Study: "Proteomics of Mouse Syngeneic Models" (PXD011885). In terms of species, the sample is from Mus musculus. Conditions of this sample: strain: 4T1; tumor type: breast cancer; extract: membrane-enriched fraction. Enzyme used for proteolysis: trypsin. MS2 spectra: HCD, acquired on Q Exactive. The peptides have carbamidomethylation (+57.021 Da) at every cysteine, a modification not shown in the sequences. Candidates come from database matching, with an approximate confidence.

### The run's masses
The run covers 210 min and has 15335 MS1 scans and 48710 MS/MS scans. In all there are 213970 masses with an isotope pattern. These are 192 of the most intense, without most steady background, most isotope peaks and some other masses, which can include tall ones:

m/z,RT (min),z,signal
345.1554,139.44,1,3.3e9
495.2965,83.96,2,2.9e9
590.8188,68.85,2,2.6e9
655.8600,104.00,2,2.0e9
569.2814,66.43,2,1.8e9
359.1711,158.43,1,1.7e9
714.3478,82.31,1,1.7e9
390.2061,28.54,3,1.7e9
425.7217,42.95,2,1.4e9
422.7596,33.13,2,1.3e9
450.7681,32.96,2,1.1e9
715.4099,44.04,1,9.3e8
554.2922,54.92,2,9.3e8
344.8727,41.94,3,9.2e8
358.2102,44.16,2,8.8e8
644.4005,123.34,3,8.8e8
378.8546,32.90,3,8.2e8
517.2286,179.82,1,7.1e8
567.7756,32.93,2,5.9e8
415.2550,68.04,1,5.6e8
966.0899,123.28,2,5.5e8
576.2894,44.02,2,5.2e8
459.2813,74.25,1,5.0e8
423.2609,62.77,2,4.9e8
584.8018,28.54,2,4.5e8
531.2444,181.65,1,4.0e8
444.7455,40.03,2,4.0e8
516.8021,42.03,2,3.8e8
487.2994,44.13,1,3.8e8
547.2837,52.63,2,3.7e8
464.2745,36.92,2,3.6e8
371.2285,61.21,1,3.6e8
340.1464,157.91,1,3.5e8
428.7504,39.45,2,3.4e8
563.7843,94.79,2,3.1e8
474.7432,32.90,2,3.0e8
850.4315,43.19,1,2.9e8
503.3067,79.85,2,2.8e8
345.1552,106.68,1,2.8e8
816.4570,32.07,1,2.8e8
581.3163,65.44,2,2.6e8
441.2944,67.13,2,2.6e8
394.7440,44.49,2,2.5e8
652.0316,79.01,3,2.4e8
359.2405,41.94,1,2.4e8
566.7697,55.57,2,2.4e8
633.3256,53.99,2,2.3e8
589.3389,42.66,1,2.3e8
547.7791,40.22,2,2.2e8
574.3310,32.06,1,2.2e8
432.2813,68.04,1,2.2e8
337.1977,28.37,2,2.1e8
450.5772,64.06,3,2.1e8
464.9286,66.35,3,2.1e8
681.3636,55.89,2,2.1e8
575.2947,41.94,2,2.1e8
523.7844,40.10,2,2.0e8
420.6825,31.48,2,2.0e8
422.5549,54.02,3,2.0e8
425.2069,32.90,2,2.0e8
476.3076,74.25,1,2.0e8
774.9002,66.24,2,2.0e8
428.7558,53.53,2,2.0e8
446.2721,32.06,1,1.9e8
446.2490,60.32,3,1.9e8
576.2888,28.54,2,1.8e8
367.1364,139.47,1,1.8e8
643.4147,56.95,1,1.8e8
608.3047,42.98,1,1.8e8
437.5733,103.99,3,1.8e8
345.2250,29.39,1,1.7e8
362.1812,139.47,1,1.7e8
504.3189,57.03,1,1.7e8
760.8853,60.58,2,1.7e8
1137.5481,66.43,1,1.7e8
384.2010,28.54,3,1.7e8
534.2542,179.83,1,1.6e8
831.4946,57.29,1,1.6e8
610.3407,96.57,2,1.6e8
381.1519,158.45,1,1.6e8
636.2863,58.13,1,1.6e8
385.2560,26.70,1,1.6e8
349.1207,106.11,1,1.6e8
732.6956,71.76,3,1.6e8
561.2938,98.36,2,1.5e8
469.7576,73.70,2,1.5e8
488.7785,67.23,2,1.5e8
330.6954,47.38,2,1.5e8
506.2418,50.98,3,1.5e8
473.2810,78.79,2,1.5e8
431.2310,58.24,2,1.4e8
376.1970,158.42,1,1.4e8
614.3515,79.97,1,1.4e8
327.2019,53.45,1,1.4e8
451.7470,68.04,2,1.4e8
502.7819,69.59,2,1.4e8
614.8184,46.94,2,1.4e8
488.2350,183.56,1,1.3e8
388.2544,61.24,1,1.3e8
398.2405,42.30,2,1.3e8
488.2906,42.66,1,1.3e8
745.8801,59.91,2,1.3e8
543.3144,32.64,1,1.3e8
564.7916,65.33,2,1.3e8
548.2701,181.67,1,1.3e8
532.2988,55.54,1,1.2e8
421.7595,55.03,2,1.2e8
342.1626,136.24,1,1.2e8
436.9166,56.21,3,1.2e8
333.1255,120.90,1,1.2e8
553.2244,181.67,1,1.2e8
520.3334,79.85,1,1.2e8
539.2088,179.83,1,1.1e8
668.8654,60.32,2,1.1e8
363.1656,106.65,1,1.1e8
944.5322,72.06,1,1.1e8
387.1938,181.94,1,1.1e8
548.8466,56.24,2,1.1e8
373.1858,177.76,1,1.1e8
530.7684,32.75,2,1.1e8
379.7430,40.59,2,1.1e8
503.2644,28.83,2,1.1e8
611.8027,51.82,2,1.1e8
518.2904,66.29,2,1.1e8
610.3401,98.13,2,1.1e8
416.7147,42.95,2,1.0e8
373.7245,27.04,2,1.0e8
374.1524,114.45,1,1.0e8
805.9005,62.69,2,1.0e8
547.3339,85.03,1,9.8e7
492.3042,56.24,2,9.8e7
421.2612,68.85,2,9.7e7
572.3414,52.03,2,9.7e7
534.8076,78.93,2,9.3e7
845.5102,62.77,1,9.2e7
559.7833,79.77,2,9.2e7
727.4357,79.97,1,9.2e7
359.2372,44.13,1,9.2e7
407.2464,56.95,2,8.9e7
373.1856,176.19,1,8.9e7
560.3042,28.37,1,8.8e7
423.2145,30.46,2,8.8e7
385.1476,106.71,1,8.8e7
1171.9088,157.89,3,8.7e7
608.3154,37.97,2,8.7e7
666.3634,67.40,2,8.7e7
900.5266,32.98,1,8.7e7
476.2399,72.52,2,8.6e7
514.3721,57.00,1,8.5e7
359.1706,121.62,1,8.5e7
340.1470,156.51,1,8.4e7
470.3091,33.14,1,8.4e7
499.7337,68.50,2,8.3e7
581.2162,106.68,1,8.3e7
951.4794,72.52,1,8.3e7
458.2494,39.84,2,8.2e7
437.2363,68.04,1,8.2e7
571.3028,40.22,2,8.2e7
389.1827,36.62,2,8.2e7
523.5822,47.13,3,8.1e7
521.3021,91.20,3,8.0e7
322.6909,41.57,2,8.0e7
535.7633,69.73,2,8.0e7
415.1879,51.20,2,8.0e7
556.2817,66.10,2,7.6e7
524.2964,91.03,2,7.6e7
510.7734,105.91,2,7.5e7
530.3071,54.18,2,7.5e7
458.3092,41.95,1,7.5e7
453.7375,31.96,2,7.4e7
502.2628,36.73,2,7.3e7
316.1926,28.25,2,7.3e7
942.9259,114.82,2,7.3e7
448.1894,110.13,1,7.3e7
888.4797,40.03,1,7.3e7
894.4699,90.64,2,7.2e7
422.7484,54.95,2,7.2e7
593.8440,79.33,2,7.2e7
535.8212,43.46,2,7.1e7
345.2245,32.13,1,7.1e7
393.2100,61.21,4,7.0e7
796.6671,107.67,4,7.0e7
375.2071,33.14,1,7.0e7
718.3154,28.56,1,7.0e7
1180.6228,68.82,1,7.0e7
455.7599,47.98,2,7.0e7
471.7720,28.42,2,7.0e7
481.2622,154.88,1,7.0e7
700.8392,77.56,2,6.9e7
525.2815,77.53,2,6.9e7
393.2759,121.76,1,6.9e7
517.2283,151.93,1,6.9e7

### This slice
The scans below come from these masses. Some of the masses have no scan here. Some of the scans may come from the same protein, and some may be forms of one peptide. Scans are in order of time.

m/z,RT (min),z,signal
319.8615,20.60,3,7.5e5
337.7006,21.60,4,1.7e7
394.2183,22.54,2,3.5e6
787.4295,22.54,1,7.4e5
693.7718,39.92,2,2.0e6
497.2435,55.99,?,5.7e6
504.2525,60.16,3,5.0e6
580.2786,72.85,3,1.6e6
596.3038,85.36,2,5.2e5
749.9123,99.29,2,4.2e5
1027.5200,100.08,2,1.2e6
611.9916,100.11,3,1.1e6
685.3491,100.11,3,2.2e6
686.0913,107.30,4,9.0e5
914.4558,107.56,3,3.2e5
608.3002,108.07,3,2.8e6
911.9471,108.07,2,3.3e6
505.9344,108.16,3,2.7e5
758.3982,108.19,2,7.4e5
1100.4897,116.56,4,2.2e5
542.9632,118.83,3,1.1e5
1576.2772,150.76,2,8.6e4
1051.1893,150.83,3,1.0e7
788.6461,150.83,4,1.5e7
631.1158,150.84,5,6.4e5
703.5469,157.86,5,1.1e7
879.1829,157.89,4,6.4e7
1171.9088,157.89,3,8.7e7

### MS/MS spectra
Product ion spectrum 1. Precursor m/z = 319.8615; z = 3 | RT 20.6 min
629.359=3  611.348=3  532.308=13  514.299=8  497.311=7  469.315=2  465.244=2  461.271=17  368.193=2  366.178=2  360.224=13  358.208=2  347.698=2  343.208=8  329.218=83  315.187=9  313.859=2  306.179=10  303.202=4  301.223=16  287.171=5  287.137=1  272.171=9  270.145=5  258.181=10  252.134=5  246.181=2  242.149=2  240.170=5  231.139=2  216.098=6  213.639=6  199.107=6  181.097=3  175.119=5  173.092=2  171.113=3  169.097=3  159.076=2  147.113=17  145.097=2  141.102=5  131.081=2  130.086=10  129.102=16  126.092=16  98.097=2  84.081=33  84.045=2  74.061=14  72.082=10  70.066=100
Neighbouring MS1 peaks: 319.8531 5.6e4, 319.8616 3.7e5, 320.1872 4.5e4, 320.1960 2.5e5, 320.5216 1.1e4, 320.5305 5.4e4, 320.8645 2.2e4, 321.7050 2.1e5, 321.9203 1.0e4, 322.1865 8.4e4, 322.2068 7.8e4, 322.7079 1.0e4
Match: K(me3)SAPATGGVK (very likely, 85%); or none of these (long shot, 15%)
Peak annotations:
629.359=3[y7]  611.348=3[y7-H2O]  532.308=13[y6]  514.299=8[y6-H2O]  497.311=7[b5]  469.315=2[a5]  465.244=2[?]  461.271=17[y5]  368.193=2[?]  366.178=2[?]  360.224=13[y4]  358.208=2[?]  347.698=2[b8-H2O^2]  343.208=8[?]  329.218=83[b3]  315.187=9[y7^2]  313.859=2[prec-H2O^3]  306.179=10[y7-H2O^2]  303.202=4[y3]  301.223=16[a3]  287.171=5[?]  287.137=1[int(ATGG)]  272.171=9[?]  270.145=5[int(PAT)]  258.181=10[b2]  252.134=5[int(PAT-H2O)]  246.181=2[y2]  242.149=2[?]  240.170=5[b2-H2O]  231.139=2[y5^2]  216.098=6[int(TGG)]  213.639=6[b4^2]  199.107=6[?]  181.097=3[?]  175.119=5[?]  173.092=2[int(AT)]  171.113=3[?]  169.097=3[int(AP)]  159.076=2[int(SA)]  147.113=17[y1]  145.097=2[int(AT-CO)]  141.102=5[int(AP-CO)]  131.081=2[int(SA-CO)]  130.086=10[y1-NH3]  129.102=16[y1-H2O]  126.092=16[?]  98.097=2[?]  84.081=33[imm. K-NH3]  84.045=2[?]  74.061=14[y1^2]  72.082=10[imm. V]  70.066=100[imm. P]

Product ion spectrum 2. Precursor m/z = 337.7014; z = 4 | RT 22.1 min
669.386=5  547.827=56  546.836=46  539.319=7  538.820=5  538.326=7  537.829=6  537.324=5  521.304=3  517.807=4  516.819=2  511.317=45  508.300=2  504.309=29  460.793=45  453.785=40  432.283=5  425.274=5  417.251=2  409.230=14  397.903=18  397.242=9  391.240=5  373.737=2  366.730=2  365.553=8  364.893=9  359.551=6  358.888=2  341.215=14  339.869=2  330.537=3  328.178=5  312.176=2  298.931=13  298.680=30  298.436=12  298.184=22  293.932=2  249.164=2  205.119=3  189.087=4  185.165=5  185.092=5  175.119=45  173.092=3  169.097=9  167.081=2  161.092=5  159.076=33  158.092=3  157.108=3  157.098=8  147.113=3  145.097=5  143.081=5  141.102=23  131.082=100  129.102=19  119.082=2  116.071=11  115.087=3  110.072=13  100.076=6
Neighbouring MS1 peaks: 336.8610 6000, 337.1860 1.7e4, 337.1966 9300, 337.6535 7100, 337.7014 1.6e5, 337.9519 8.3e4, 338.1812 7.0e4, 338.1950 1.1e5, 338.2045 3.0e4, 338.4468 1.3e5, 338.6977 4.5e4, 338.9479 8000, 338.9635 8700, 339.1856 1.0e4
Match: SAPATGGVK(me3)KPHR (likely, 80%); or none of these (long shot, 20%)
Peak annotations:
669.386=5[?]  547.827=56[?]  546.836=46[y10^2]  539.319=7[?]  538.820=5[?]  538.326=7[y10-NH3^2]  537.829=6[y10-H2O^2]  537.324=5[y4]  521.304=3[?]  517.807=4[?]  516.819=2[?]  511.317=45[y9^2]  508.300=2[?]  504.309=29[?]  460.793=45[y8^2]  453.785=40[?]  432.283=5[y7^2]  425.274=5[?]  417.251=2[?]  409.230=14[y3]  397.903=18[?]  397.242=9[y11^3]  391.240=5[?]  373.737=2[?]  366.730=2[?]  365.553=8[?]  364.893=9[y10^3]  359.551=6[?]  358.888=2[?]  341.215=14[y9^3]  339.869=2[?]  330.537=3[?]  328.178=5[?]  312.176=2[y2]  298.931=13[?]  298.680=30[?]  298.436=12[y11^4 M+1]  298.184=22[y11^4]  293.932=2[?]  249.164=2[?]  205.119=3[y3^2]  189.087=4[?]  185.165=5[?]  185.092=5[?]  175.119=45[y1]  173.092=3[int(AT)]  169.097=9[int(AP)]  167.081=2[?]  161.092=5[?]  159.076=33[b2]  158.092=3[y1-NH3]  157.108=3[y1-H2O]  157.098=8[int(GV)]  147.113=3[?]  145.097=5[int(AT-CO)]  143.081=5[?]  141.102=23[int(AP-CO)]  131.082=100[a2]  129.102=19[int(GV-CO)]  119.082=2[?]  116.071=11[?]  115.087=3[?]  110.072=13[imm. H]  100.076=6[?]

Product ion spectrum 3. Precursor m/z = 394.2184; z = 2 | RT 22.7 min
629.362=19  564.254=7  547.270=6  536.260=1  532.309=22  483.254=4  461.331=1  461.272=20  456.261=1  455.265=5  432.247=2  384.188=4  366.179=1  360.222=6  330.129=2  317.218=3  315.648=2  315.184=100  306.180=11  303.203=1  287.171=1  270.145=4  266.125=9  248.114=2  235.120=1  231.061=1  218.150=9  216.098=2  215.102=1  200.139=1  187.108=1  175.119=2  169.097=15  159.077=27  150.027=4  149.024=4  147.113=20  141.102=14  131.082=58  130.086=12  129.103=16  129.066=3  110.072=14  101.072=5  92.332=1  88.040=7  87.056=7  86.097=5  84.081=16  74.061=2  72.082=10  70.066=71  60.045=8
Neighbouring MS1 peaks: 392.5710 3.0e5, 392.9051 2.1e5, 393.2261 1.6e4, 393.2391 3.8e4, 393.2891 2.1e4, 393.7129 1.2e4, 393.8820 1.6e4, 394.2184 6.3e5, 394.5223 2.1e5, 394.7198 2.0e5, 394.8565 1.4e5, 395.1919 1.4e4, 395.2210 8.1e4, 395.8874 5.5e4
Against scan 1, this peptide measures about 170.14 Da lighter. Shared peaks include scan 1's y1, y3, y4, y5, y6, y7 and y7^2. Shifted by that mass: that scan's b3 to 159.08 (b2 here).
Match: SAPATGGVK (near certain, 99%)
Peak annotations:
629.362=19[y7]  564.254=7[?]  547.270=6[?]  536.260=1[?]  532.309=22[y6]  483.254=4[int(PATGGV)]  461.331=1[?]  461.272=20[y5]  456.261=1[?]  455.265=5[?]  432.247=2[?]  384.188=4[int(PATGG)]  366.179=1[?]  360.222=6[y4]  330.129=2[?]  317.218=3[?]  315.648=2[?]  315.184=100[y7^2]  306.180=11[y7-H2O^2]  303.203=1[y3]  287.171=1[?]  270.145=4[int(PAT)]  266.125=9[?]  248.114=2[?]  235.120=1[?]  231.061=1[?]  218.150=9[?]  216.098=2[int(TGG)]  215.102=1[?]  200.139=1[?]  187.108=1[?]  175.119=2[?]  169.097=15[int(AP)]  159.077=27[b2]  150.027=4[?]  149.024=4[?]  147.113=20[y1]  141.102=14[int(AP-CO)]  131.082=58[a2]  130.086=12[y1-NH3]  129.103=16[y1-H2O]  129.066=3[?]  110.072=14[?]  101.072=5[?]  92.332=1[?]  88.040=7[?]  87.056=7[?]  86.097=5[?]  84.081=16[imm. K-NH3]  74.061=2[imm. T]  72.082=10[imm. V]  70.066=71[imm. P]  60.045=8[a1]

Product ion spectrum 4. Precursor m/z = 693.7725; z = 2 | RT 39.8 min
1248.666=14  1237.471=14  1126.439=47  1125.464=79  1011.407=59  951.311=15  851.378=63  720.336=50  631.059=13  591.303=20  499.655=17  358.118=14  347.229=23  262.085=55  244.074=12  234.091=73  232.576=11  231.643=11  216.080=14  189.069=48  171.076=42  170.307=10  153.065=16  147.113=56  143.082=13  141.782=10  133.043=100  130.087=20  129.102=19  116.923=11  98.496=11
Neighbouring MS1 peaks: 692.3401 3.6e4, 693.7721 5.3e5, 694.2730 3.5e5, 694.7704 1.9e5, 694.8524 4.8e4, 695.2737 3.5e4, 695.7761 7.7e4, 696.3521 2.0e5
Match: CTNCMEDETVK (near certain, 99%)
Peak annotations:
1248.666=14[?]  1237.471=14[?]  1126.439=47[?]  1125.464=79[y9]  1011.407=59[y8]  951.311=15[?]  851.378=63[y7]  720.336=50[y6]  631.059=13[?]  591.303=20[y5]  499.655=17[?]  358.118=14[b3-H2O]  347.229=23[y3]  262.085=55[b2]  244.074=12[b2-H2O]  234.091=73[a2]  232.576=11[?]  231.643=11[?]  216.080=14[?]  189.069=48[?]  171.076=42[?]  170.307=10[?]  153.065=16[?]  147.113=56[y1]  143.082=13[?]  141.782=10[?]  133.043=100[a1]  130.087=20[y1-NH3]  129.102=19[y1-H2O]  116.923=11[?]  98.496=11[?]

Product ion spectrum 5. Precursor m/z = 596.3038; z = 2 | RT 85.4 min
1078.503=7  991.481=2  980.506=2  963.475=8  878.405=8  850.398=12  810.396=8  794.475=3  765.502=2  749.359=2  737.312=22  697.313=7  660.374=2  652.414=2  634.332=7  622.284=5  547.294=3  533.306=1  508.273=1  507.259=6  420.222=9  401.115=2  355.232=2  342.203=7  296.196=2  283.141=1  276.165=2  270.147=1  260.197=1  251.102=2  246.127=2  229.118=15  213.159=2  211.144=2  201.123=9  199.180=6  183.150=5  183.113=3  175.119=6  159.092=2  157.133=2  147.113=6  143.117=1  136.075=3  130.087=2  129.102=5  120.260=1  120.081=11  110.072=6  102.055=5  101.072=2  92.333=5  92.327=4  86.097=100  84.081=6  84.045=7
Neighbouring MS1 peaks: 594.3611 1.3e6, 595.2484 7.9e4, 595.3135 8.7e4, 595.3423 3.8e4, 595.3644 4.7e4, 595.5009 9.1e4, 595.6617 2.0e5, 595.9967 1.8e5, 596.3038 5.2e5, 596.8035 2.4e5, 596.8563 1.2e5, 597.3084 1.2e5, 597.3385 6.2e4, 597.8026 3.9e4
Match: IDLLDDSCIK (near certain, 99%)
Peak annotations:
1078.503=7[y9]  991.481=2[?]  980.506=2[?]  963.475=8[y8]  878.405=8[?]  850.398=12[y7]  810.396=8[?]  794.475=3[?]  765.502=2[?]  749.359=2[?]  737.312=22[y6]  697.313=7[?]  660.374=2[?]  652.414=2[?]  634.332=7[?]  622.284=5[y5]  547.294=3[?]  533.306=1[?]  508.273=1[?]  507.259=6[y4]  420.222=9[y3]  401.115=2[?]  355.232=2[?]  342.203=7[b3]  296.196=2[?]  283.141=1[?]  276.165=2[?]  270.147=1[?]  260.197=1[y2]  251.102=2[?]  246.127=2[?]  229.118=15[b2]  213.159=2[?]  211.144=2[?]  201.123=9[a2]  199.180=6[?]  183.150=5[?]  183.113=3[?]  175.119=6[?]  159.092=2[?]  157.133=2[?]  147.113=6[y1]  143.117=1[?]  136.075=3[?]  130.087=2[y1-NH3]  129.102=5[y1-H2O]  120.260=1[?]  120.081=11[?]  110.072=6[?]  102.055=5[?]  101.072=2[?]  92.333=5[?]  92.327=4[?]  86.097=100[imm. L/I]  84.081=6[imm. K-NH3]  84.045=7[?]

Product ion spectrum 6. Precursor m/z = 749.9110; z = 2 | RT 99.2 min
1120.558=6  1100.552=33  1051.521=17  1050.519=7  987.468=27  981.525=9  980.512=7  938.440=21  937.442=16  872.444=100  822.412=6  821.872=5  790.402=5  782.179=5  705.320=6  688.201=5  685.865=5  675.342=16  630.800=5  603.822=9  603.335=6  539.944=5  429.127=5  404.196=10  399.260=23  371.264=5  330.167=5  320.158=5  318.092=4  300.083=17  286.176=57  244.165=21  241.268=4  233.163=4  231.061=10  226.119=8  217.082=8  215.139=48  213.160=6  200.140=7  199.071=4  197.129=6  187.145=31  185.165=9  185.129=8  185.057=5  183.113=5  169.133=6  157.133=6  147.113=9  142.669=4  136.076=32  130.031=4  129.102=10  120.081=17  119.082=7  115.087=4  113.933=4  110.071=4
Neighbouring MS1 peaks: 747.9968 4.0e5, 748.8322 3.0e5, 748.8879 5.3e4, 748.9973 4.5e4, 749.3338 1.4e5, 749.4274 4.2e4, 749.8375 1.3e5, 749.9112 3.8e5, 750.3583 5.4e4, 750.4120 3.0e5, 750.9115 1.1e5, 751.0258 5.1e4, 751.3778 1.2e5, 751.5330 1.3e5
Match: not identified

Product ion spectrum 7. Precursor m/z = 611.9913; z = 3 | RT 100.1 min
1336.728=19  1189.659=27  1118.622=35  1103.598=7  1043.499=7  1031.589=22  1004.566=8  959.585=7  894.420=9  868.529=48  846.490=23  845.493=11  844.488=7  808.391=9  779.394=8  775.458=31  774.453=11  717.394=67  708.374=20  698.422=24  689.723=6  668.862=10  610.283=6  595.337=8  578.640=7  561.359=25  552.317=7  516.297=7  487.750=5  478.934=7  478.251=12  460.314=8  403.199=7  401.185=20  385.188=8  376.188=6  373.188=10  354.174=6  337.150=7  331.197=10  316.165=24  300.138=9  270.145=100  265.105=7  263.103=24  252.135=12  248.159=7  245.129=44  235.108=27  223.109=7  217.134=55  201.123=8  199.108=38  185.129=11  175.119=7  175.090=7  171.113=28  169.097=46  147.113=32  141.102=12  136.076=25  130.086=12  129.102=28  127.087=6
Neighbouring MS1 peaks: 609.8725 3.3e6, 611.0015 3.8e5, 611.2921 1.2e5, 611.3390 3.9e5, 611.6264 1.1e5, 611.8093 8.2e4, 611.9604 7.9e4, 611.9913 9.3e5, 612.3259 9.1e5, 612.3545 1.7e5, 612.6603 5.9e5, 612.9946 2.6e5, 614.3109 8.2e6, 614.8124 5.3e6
Match: TPAMPFASYGLHTSLLK (near certain, 99%)
Peak annotations:
1336.728=19[y12]  1189.659=27[y11]  1118.622=35[y10]  1103.598=7[?]  1043.499=7[?]  1031.589=22[y9]  1004.566=8[?]  959.585=7[?]  894.420=9[?]  868.529=48[y8]  846.490=23[?]  845.493=11[?]  844.488=7[?]  808.391=9[?]  779.394=8[?]  775.458=31[?]  774.453=11[?]  717.394=67[y13^2]  708.374=20[?]  698.422=24[y6]  689.723=6[?]  668.862=10[y12^2]  610.283=6[?]  595.337=8[y11^2]  578.640=7[?]  561.359=25[y5]  552.317=7[?]  516.297=7[y9^2]  487.750=5[?]  478.934=7[?]  478.251=12[?]  460.314=8[y4]  403.199=7[int(PFAS)]  401.185=20[b4]  385.188=8[?]  376.188=6[?]  373.188=10[a4]  354.174=6[?]  337.150=7[?]  331.197=10[?]  316.165=24[int(PFA)]  300.138=9[int(PAM)]  270.145=100[b3]  265.105=7[?]  263.103=24[?]  252.135=12[b3-H2O]  248.159=7[?]  245.129=44[int(PF)]  235.108=27[?]  223.109=7[?]  217.134=55[int(PF-CO)]  201.123=8[int(SL)]  199.108=38[b2]  185.129=11[?]  175.119=7[?]  175.090=7[?]  171.113=28[a2]  169.097=46[int(PA)]  147.113=32[y1]  141.102=12[int(PA-CO)]  136.076=25[imm. Y]  130.086=12[y1-NH3]  129.102=28[y1-H2O]  127.087=6[?]

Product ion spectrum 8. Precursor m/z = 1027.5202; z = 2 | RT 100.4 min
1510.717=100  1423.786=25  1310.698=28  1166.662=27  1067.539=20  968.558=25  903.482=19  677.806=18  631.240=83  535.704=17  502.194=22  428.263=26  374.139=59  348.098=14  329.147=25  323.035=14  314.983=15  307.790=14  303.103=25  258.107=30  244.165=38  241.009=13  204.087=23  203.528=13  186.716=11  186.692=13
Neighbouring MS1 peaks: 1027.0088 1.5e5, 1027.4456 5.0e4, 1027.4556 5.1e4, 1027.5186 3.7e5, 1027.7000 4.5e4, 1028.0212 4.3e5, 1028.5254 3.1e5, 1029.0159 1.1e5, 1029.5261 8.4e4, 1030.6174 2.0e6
Match: (ac)-MEAQELGSPTPTYHLLPK (very likely, 90%)
Peak annotations:
1510.717=100[?]  1423.786=25[y13]  1310.698=28[y12]  1166.662=27[y10]  1067.539=20[?]  968.558=25[y8]  903.482=19[?]  677.806=18[?]  631.240=83[b5]  535.704=17[?]  502.194=22[b4]  428.263=26[?]  374.139=59[b3]  348.098=14[?]  329.147=25[int(EAQ)]  323.035=14[?]  314.983=15[?]  307.790=14[?]  303.103=25[b2]  258.107=30[int(QE)]  244.165=38[y2]  241.009=13[?]  204.087=23[?]  203.528=13[?]  186.716=11[?]  186.692=13[?]

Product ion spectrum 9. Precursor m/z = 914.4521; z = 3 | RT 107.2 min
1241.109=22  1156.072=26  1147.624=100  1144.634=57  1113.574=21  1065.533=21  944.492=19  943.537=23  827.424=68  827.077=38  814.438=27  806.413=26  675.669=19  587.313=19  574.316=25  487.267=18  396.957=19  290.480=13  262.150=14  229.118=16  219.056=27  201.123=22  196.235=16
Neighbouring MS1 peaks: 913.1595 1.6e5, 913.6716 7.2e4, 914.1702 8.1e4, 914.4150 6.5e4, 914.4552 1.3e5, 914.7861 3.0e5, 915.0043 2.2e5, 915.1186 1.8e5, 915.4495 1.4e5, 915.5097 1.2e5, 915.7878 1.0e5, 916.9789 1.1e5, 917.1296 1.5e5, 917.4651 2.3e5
Match: FDPASSSYSLAMHSLPHVINPVESR (toss-up, 60%); or none of these (toss-up, 40%)
Peak annotations:
1241.109=22[?]  1156.072=26[y21^2]  1147.624=100[y10]  1144.634=57[?]  1113.574=21[?]  1065.533=21[?]  944.492=19[?]  943.537=23[?]  827.424=68[?]  827.077=38[y23^3]  814.438=27[y7]  806.413=26[?]  675.669=19[?]  587.313=19[y5]  574.316=25[y10^2]  487.267=18[?]  396.957=19[?]  290.480=13[?]  262.150=14[y2]  229.118=16[?]  219.056=27[?]  201.123=22[?]  196.235=16[?]

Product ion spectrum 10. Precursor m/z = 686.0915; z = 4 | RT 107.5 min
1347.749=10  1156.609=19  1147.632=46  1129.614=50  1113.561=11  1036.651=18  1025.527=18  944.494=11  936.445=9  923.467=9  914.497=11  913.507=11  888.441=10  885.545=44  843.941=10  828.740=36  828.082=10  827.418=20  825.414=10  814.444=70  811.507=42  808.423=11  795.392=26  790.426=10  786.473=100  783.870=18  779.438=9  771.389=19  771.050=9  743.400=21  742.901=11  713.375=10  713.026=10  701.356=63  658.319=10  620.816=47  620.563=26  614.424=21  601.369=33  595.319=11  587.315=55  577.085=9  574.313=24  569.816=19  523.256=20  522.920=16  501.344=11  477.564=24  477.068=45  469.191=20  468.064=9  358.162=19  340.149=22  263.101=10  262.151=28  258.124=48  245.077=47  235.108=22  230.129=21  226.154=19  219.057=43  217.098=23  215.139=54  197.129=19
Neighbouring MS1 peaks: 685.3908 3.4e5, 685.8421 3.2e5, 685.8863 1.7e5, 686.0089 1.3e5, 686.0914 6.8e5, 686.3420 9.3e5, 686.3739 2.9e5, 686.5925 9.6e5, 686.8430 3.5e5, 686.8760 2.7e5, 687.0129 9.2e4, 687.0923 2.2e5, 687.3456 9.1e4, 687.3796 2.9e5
Match: FDPASSSYSLAMHSLPHVINPVESR (near certain, 99%)
Peak annotations:
1347.749=10[y12]  1156.609=19[?]  1147.632=46[y10]  1129.614=50[y10-H2O]  1113.561=11[?]  1036.651=18[?]  1025.527=18[y18^2]  944.494=11[?]  936.445=9[?]  923.467=9[?]  914.497=11[?]  913.507=11[y8]  888.441=10[?]  885.545=44[?]  843.941=10[y15^2]  828.740=36[?]  828.082=10[?]  827.418=20[?]  825.414=10[?]  814.444=70[y7]  811.507=42[?]  808.423=11[y14^2]  795.392=26[?]  790.426=10[?]  786.473=100[?]  783.870=18[?]  779.438=9[?]  771.389=19[y21^3 M+1]  771.050=9[y21^3]  743.400=21[?]  742.901=11[y13^2]  713.375=10[?]  713.026=10[y19^3]  701.356=63[y6]  658.319=10[?]  620.816=47[y23^4 M+1]  620.563=26[y23^4]  614.424=21[?]  601.369=33[?]  595.319=11[?]  587.315=55[y5]  577.085=9[?]  574.313=24[y10^2]  569.816=19[?]  523.256=20[?]  522.920=16[?]  501.344=11[?]  477.564=24[?]  477.068=45[?]  469.191=20[?]  468.064=9[?]  358.162=19[?]  340.149=22[?]  263.101=10[b2]  262.151=28[y2]  258.124=48[?]  245.077=47[?]  235.108=22[a2]  230.129=21[?]  226.154=19[?]  219.057=43[?]  217.098=23[?]  215.139=54[?]  197.129=19[?]

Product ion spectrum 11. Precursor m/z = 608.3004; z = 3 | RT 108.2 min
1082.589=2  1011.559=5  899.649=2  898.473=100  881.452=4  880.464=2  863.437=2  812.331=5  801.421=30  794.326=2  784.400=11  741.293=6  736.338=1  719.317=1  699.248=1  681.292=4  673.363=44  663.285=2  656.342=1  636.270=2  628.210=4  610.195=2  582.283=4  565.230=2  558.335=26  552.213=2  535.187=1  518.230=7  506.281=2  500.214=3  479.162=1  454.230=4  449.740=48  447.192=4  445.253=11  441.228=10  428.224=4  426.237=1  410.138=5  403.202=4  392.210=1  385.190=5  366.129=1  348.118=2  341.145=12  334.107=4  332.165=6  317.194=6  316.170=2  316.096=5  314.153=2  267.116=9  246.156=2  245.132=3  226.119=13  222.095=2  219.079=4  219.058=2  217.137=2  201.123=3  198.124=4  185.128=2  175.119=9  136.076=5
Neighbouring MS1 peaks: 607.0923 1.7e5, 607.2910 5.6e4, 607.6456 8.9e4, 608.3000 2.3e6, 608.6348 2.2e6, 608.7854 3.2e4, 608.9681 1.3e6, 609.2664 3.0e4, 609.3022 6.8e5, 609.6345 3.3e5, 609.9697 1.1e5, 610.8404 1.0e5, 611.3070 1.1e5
Match: MYDSMLALPQDLQAAR (near certain, 99%)
Peak annotations:
1082.589=2[y10]  1011.559=5[y9]  899.649=2[?]  898.473=100[y8]  881.452=4[y8-NH3]  880.464=2[y8-H2O]  863.437=2[?]  812.331=5[b7]  801.421=30[y7]  794.326=2[b7-H2O]  784.400=11[y7-NH3]  741.293=6[b6]  736.338=1[?]  719.317=1[?]  699.248=1[?]  681.292=4[?]  673.363=44[y6]  663.285=2[?]  656.342=1[?]  636.270=2[?]  628.210=4[b5]  610.195=2[b5-H2O]  582.283=4[?]  565.230=2[?]  558.335=26[y5]  552.213=2[?]  535.187=1[?]  518.230=7[?]  506.281=2[y9^2]  500.214=3[?]  479.162=1[b4-H2O]  454.230=4[int(LPQD)]  449.740=48[y8^2]  447.192=4[int(DSML)]  445.253=11[y4]  441.228=10[y8-NH3^2]  428.224=4[y4-NH3]  426.237=1[?]  410.138=5[b3]  403.202=4[int(SMLA)]  392.210=1[y7-H2O^2]  385.190=5[?]  366.129=1[int(YDS)]  348.118=2[int(YDS-H2O)]  341.145=12[int(PQD)]  334.107=4[int(DSM)]  332.165=6[int(SML)]  317.194=6[y3]  316.170=2[int(MLA)]  316.096=5[int(DSM-H2O)]  314.153=2[int(SML-H2O)]  267.116=9[a2]  246.156=2[y2]  245.132=3[int(ML)]  226.119=13[int(PQ)]  222.095=2[?]  219.079=4[int(SM)]  219.058=2[?]  217.137=2[int(ML-CO)]  201.123=3[?]  198.124=4[int(PQ-CO)]  185.128=2[int(LA)]  175.119=9[y1]  136.076=5[imm. Y]

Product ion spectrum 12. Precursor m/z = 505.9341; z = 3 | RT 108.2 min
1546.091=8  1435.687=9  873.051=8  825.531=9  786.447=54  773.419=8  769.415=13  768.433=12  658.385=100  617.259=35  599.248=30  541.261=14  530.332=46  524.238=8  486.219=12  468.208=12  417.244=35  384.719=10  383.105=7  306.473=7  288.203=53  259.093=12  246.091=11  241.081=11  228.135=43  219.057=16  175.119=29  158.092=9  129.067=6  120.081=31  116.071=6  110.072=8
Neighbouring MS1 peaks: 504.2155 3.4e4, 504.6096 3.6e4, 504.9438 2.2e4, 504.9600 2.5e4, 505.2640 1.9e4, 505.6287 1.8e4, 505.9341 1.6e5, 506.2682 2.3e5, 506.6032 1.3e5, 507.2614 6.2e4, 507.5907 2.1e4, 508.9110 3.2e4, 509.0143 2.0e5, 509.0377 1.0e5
Match: EELNMIQGALELR (near certain, 99%)
Peak annotations:
1546.091=8[?]  1435.687=9[?]  873.051=8[?]  825.531=9[?]  786.447=54[y7]  773.419=8[?]  769.415=13[y7-NH3]  768.433=12[y7-H2O]  658.385=100[y6]  617.259=35[b5]  599.248=30[b5-H2O]  541.261=14[?]  530.332=46[y4]  524.238=8[?]  486.219=12[b4]  468.208=12[b4-H2O]  417.244=35[y3]  384.719=10[y7-H2O^2]  383.105=7[?]  306.473=7[?]  288.203=53[y2]  259.093=12[b2]  246.091=11[int(NM)]  241.081=11[b2-H2O]  228.135=43[int(LN)]  219.057=16[?]  175.119=29[y1]  158.092=9[y1-NH3]  129.067=6[int(GA)]  120.081=31[?]  116.071=6[?]  110.072=8[?]

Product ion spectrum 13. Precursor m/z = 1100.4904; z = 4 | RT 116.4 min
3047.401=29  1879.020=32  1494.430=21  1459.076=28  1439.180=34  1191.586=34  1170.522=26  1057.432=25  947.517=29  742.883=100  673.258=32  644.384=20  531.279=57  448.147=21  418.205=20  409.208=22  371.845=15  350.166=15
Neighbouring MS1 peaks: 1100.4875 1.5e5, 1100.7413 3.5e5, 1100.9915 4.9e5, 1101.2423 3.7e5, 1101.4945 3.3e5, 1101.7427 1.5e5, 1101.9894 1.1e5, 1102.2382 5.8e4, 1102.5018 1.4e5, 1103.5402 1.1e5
Match: MDNSPQPTFDGCATCSENFMERPELPPVDETTTLLNER (toss-up, 60%); or none of these (toss-up, 40%)
Peak annotations:
3047.401=29[?]  1879.020=32[?]  1494.430=21[?]  1459.076=28[?]  1439.180=34[y24^2]  1191.586=34[y10]  1170.522=26[?]  1057.432=25[?]  947.517=29[y8]  742.883=100[y13^2]  673.258=32[b6]  644.384=20[y5]  531.279=57[y4]  448.147=21[b4]  418.205=20[y3]  409.208=22[int(PPVD)]  371.845=15[?]  350.166=15[?]

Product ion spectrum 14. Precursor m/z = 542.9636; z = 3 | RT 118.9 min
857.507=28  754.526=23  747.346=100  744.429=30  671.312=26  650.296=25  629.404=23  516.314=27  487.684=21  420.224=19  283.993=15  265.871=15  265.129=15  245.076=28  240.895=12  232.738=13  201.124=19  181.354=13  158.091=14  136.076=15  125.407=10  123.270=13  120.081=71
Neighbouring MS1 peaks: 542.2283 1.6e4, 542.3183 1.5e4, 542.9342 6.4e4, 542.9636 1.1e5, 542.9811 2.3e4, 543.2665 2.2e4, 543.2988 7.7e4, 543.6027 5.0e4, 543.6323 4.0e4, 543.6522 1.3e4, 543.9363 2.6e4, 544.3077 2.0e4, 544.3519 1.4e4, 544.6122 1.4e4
Match: QAEENVVIDILEVR (very likely, 90%)
Peak annotations:
857.507=28[y7]  754.526=23[?]  747.346=100[?]  744.429=30[y6]  671.312=26[b6]  650.296=25[?]  629.404=23[y5]  516.314=27[y4]  487.684=21[?]  420.224=19[?]  283.993=15[?]  265.871=15[?]  265.129=15[?]  245.076=28[?]  240.895=12[?]  232.738=13[?]  201.124=19[?]  181.354=13[?]  158.091=14[y1-NH3]  136.076=15[?]  125.407=10[?]  123.270=13[?]  120.081=71[?]

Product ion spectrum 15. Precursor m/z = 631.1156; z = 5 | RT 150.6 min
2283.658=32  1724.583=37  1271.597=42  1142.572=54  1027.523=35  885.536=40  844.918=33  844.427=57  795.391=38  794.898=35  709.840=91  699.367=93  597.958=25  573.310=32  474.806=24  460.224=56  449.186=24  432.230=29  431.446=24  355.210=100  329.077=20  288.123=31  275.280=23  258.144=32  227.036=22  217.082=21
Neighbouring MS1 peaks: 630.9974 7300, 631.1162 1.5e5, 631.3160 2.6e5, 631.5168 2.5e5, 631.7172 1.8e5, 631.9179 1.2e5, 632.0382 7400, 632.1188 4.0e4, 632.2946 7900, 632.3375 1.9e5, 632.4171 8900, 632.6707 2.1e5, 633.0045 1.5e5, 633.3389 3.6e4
Match: SAVMALQEASEAYLVGLFEDTNLCAIHAK (very likely, 90%)
Peak annotations:
2283.658=32[?]  1724.583=37[?]  1271.597=42[y11]  1142.572=54[y10]  1027.523=35[y9]  885.536=40[?]  844.918=33[?]  844.427=57[y15^2]  795.391=38[?]  794.898=35[y14^2]  709.840=91[y12^2]  699.367=93[y6]  597.958=25[?]  573.310=32[b6]  474.806=24[?]  460.224=56[b5]  449.186=24[?]  432.230=29[a5]  431.446=24[?]  355.210=100[y3]  329.077=20[?]  288.123=31[?]  275.280=23[?]  258.144=32[b3]  227.036=22[?]  217.082=21[int(SE)]

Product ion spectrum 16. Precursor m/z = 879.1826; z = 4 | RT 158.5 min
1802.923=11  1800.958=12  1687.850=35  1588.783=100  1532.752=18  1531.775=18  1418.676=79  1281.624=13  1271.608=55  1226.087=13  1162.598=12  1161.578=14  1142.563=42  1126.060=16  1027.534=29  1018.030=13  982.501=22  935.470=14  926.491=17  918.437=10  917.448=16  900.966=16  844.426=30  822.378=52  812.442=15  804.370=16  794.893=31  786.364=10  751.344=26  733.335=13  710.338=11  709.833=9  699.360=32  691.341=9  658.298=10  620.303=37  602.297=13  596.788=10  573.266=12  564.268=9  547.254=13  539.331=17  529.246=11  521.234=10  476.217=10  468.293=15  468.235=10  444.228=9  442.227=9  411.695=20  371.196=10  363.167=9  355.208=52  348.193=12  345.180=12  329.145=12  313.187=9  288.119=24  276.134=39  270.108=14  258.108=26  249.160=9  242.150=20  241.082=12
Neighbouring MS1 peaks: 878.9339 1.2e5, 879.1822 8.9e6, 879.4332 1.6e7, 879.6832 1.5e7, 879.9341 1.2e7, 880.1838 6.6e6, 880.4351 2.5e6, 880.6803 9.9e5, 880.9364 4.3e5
Against scan 15, this peptide measures about 362.16 Da heavier. The peaks in common include scan 15's y3, y6, y9, y10, y11, y12^2, y14^2 and y15^2. Moved by the same mass: scan 15's b3 to 620.30 (b6 here), b5 to 822.38 (b8 here), b6 to 935.47 (b9 here).
Match: FQSSAVMALQEASEAYLVGLFEDTNLCAIHAK (near certain, 99%)
Peak annotations:
1802.923=11[?]  1800.958=12[?]  1687.850=35[y15]  1588.783=100[y14]  1532.752=18[y28^2]  1531.775=18[y13]  1418.676=79[y12]  1281.624=13[y23-NH3^2]  1271.608=55[y11]  1226.087=13[y22^2]  1162.598=12[?]  1161.578=14[y21^2]  1142.563=42[y10]  1126.060=16[y20^2]  1027.534=29[y9]  1018.030=13[y18^2]  982.501=22[y17^2]  935.470=14[b9]  926.491=17[y8]  918.437=10[b9-NH3]  917.448=16[b9-H2O]  900.966=16[y16^2]  844.426=30[y15^2]  822.378=52[b8]  812.442=15[y7]  804.370=16[b8-H2O]  794.893=31[y14^2]  786.364=10[?]  751.344=26[b7]  733.335=13[b7-H2O]  710.338=11[y12^2 M+1]  709.833=9[y12^2]  699.360=32[y6]  691.341=9[?]  658.298=10[?]  620.303=37[b6]  602.297=13[b6-H2O]  596.788=10[?]  573.266=12[?]  564.268=9[?]  547.254=13[?]  539.331=17[y5]  529.246=11[?]  521.234=10[b5]  476.217=10[?]  468.293=15[y4]  468.235=10[?]  444.228=9[int(MALQ)]  442.227=9[int(ALQE)]  411.695=20[?]  371.196=10[?]  363.167=9[b3]  355.208=52[y3]  348.193=12[int(AYL)]  345.180=12[?]  329.145=12[int(QEA)]  313.187=9[int(ALQ)]  288.119=24[int(EAS)]  276.134=39[b2]  270.108=14[int(EAS-H2O)]  258.108=26[int(QE)]  249.160=9[?]  242.150=20[int(LQ)]  241.082=12[?]

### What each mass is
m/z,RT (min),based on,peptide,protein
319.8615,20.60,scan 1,K(me3)SAPATGGVK,H3c2 (or a close relative)
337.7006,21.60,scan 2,SAPATGGVK(me3)KPHR (uncertain),"H3c2 (or a close relative), if the peptide is right"
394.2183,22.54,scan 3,SAPATGGVK,H3c2 (or a close relative)
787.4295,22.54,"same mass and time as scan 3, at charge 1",SAPATGGVK,H3c2 (or a close relative)
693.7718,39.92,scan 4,CTNCMEDETVK,Cldn4
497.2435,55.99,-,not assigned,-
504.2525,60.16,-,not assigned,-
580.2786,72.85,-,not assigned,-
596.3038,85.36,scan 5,IDLLDDSCIK,Rab23
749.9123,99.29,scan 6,not assigned,-
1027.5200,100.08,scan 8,(ac)-MEAQELGSPTPTYHLLPK,Slc7a6
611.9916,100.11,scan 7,TPAMPFASYGLHTSLLK,Smpd4
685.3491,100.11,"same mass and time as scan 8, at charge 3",(ac)-MEAQELGSPTPTYHLLPK,Slc7a6
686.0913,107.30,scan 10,FDPASSSYSLAMHSLPHVINPVESR,Pigs
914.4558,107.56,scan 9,FDPASSSYSLAMHSLPHVINPVESR (uncertain),"Pigs, if the peptide is right"
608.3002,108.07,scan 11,MYDSMLALPQDLQAAR,Cldn4
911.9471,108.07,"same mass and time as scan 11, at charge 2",MYDSMLALPQDLQAAR,Cldn4
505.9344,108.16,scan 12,EELNMIQGALELR,Cnnm4
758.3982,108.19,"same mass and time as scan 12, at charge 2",EELNMIQGALELR,Cnnm4
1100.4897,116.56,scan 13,MDNSPQPTFDGCATCSENFMERPELPPVDETTTLLNER (uncertain),"Cnnm4, if the peptide is right"
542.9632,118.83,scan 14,QAEENVVIDILEVR,Sorcs2
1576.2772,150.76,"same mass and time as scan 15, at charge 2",SAVMALQEASEAYLVGLFEDTNLCAIHAK,H3c2
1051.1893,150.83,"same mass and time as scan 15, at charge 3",SAVMALQEASEAYLVGLFEDTNLCAIHAK,H3c2
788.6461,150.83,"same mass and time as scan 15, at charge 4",SAVMALQEASEAYLVGLFEDTNLCAIHAK,H3c2
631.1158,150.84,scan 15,SAVMALQEASEAYLVGLFEDTNLCAIHAK,H3c2
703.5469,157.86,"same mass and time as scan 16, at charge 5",FQSSAVMALQEASEAYLVGLFEDTNLCAIHAK,H3c2
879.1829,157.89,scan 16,FQSSAVMALQEASEAYLVGLFEDTNLCAIHAK,H3c2
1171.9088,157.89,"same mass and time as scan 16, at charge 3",FQSSAVMALQEASEAYLVGLFEDTNLCAIHAK,H3c2

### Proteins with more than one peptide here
- Scans 1, 3, 15 and 16: 4 peptides of Histone H3.2 (H3c2, P84228). These scans cover residues 28-37 and 85-116 of its 136 residues. 2 of the peptides could also come from a close relative. Scan 2 may belong here too.
- Scans 4 and 11: 2 peptides of Claudin-4 (Cldn4, O35054). These scans cover residues 66-81 and 104-114 of its 210 residues.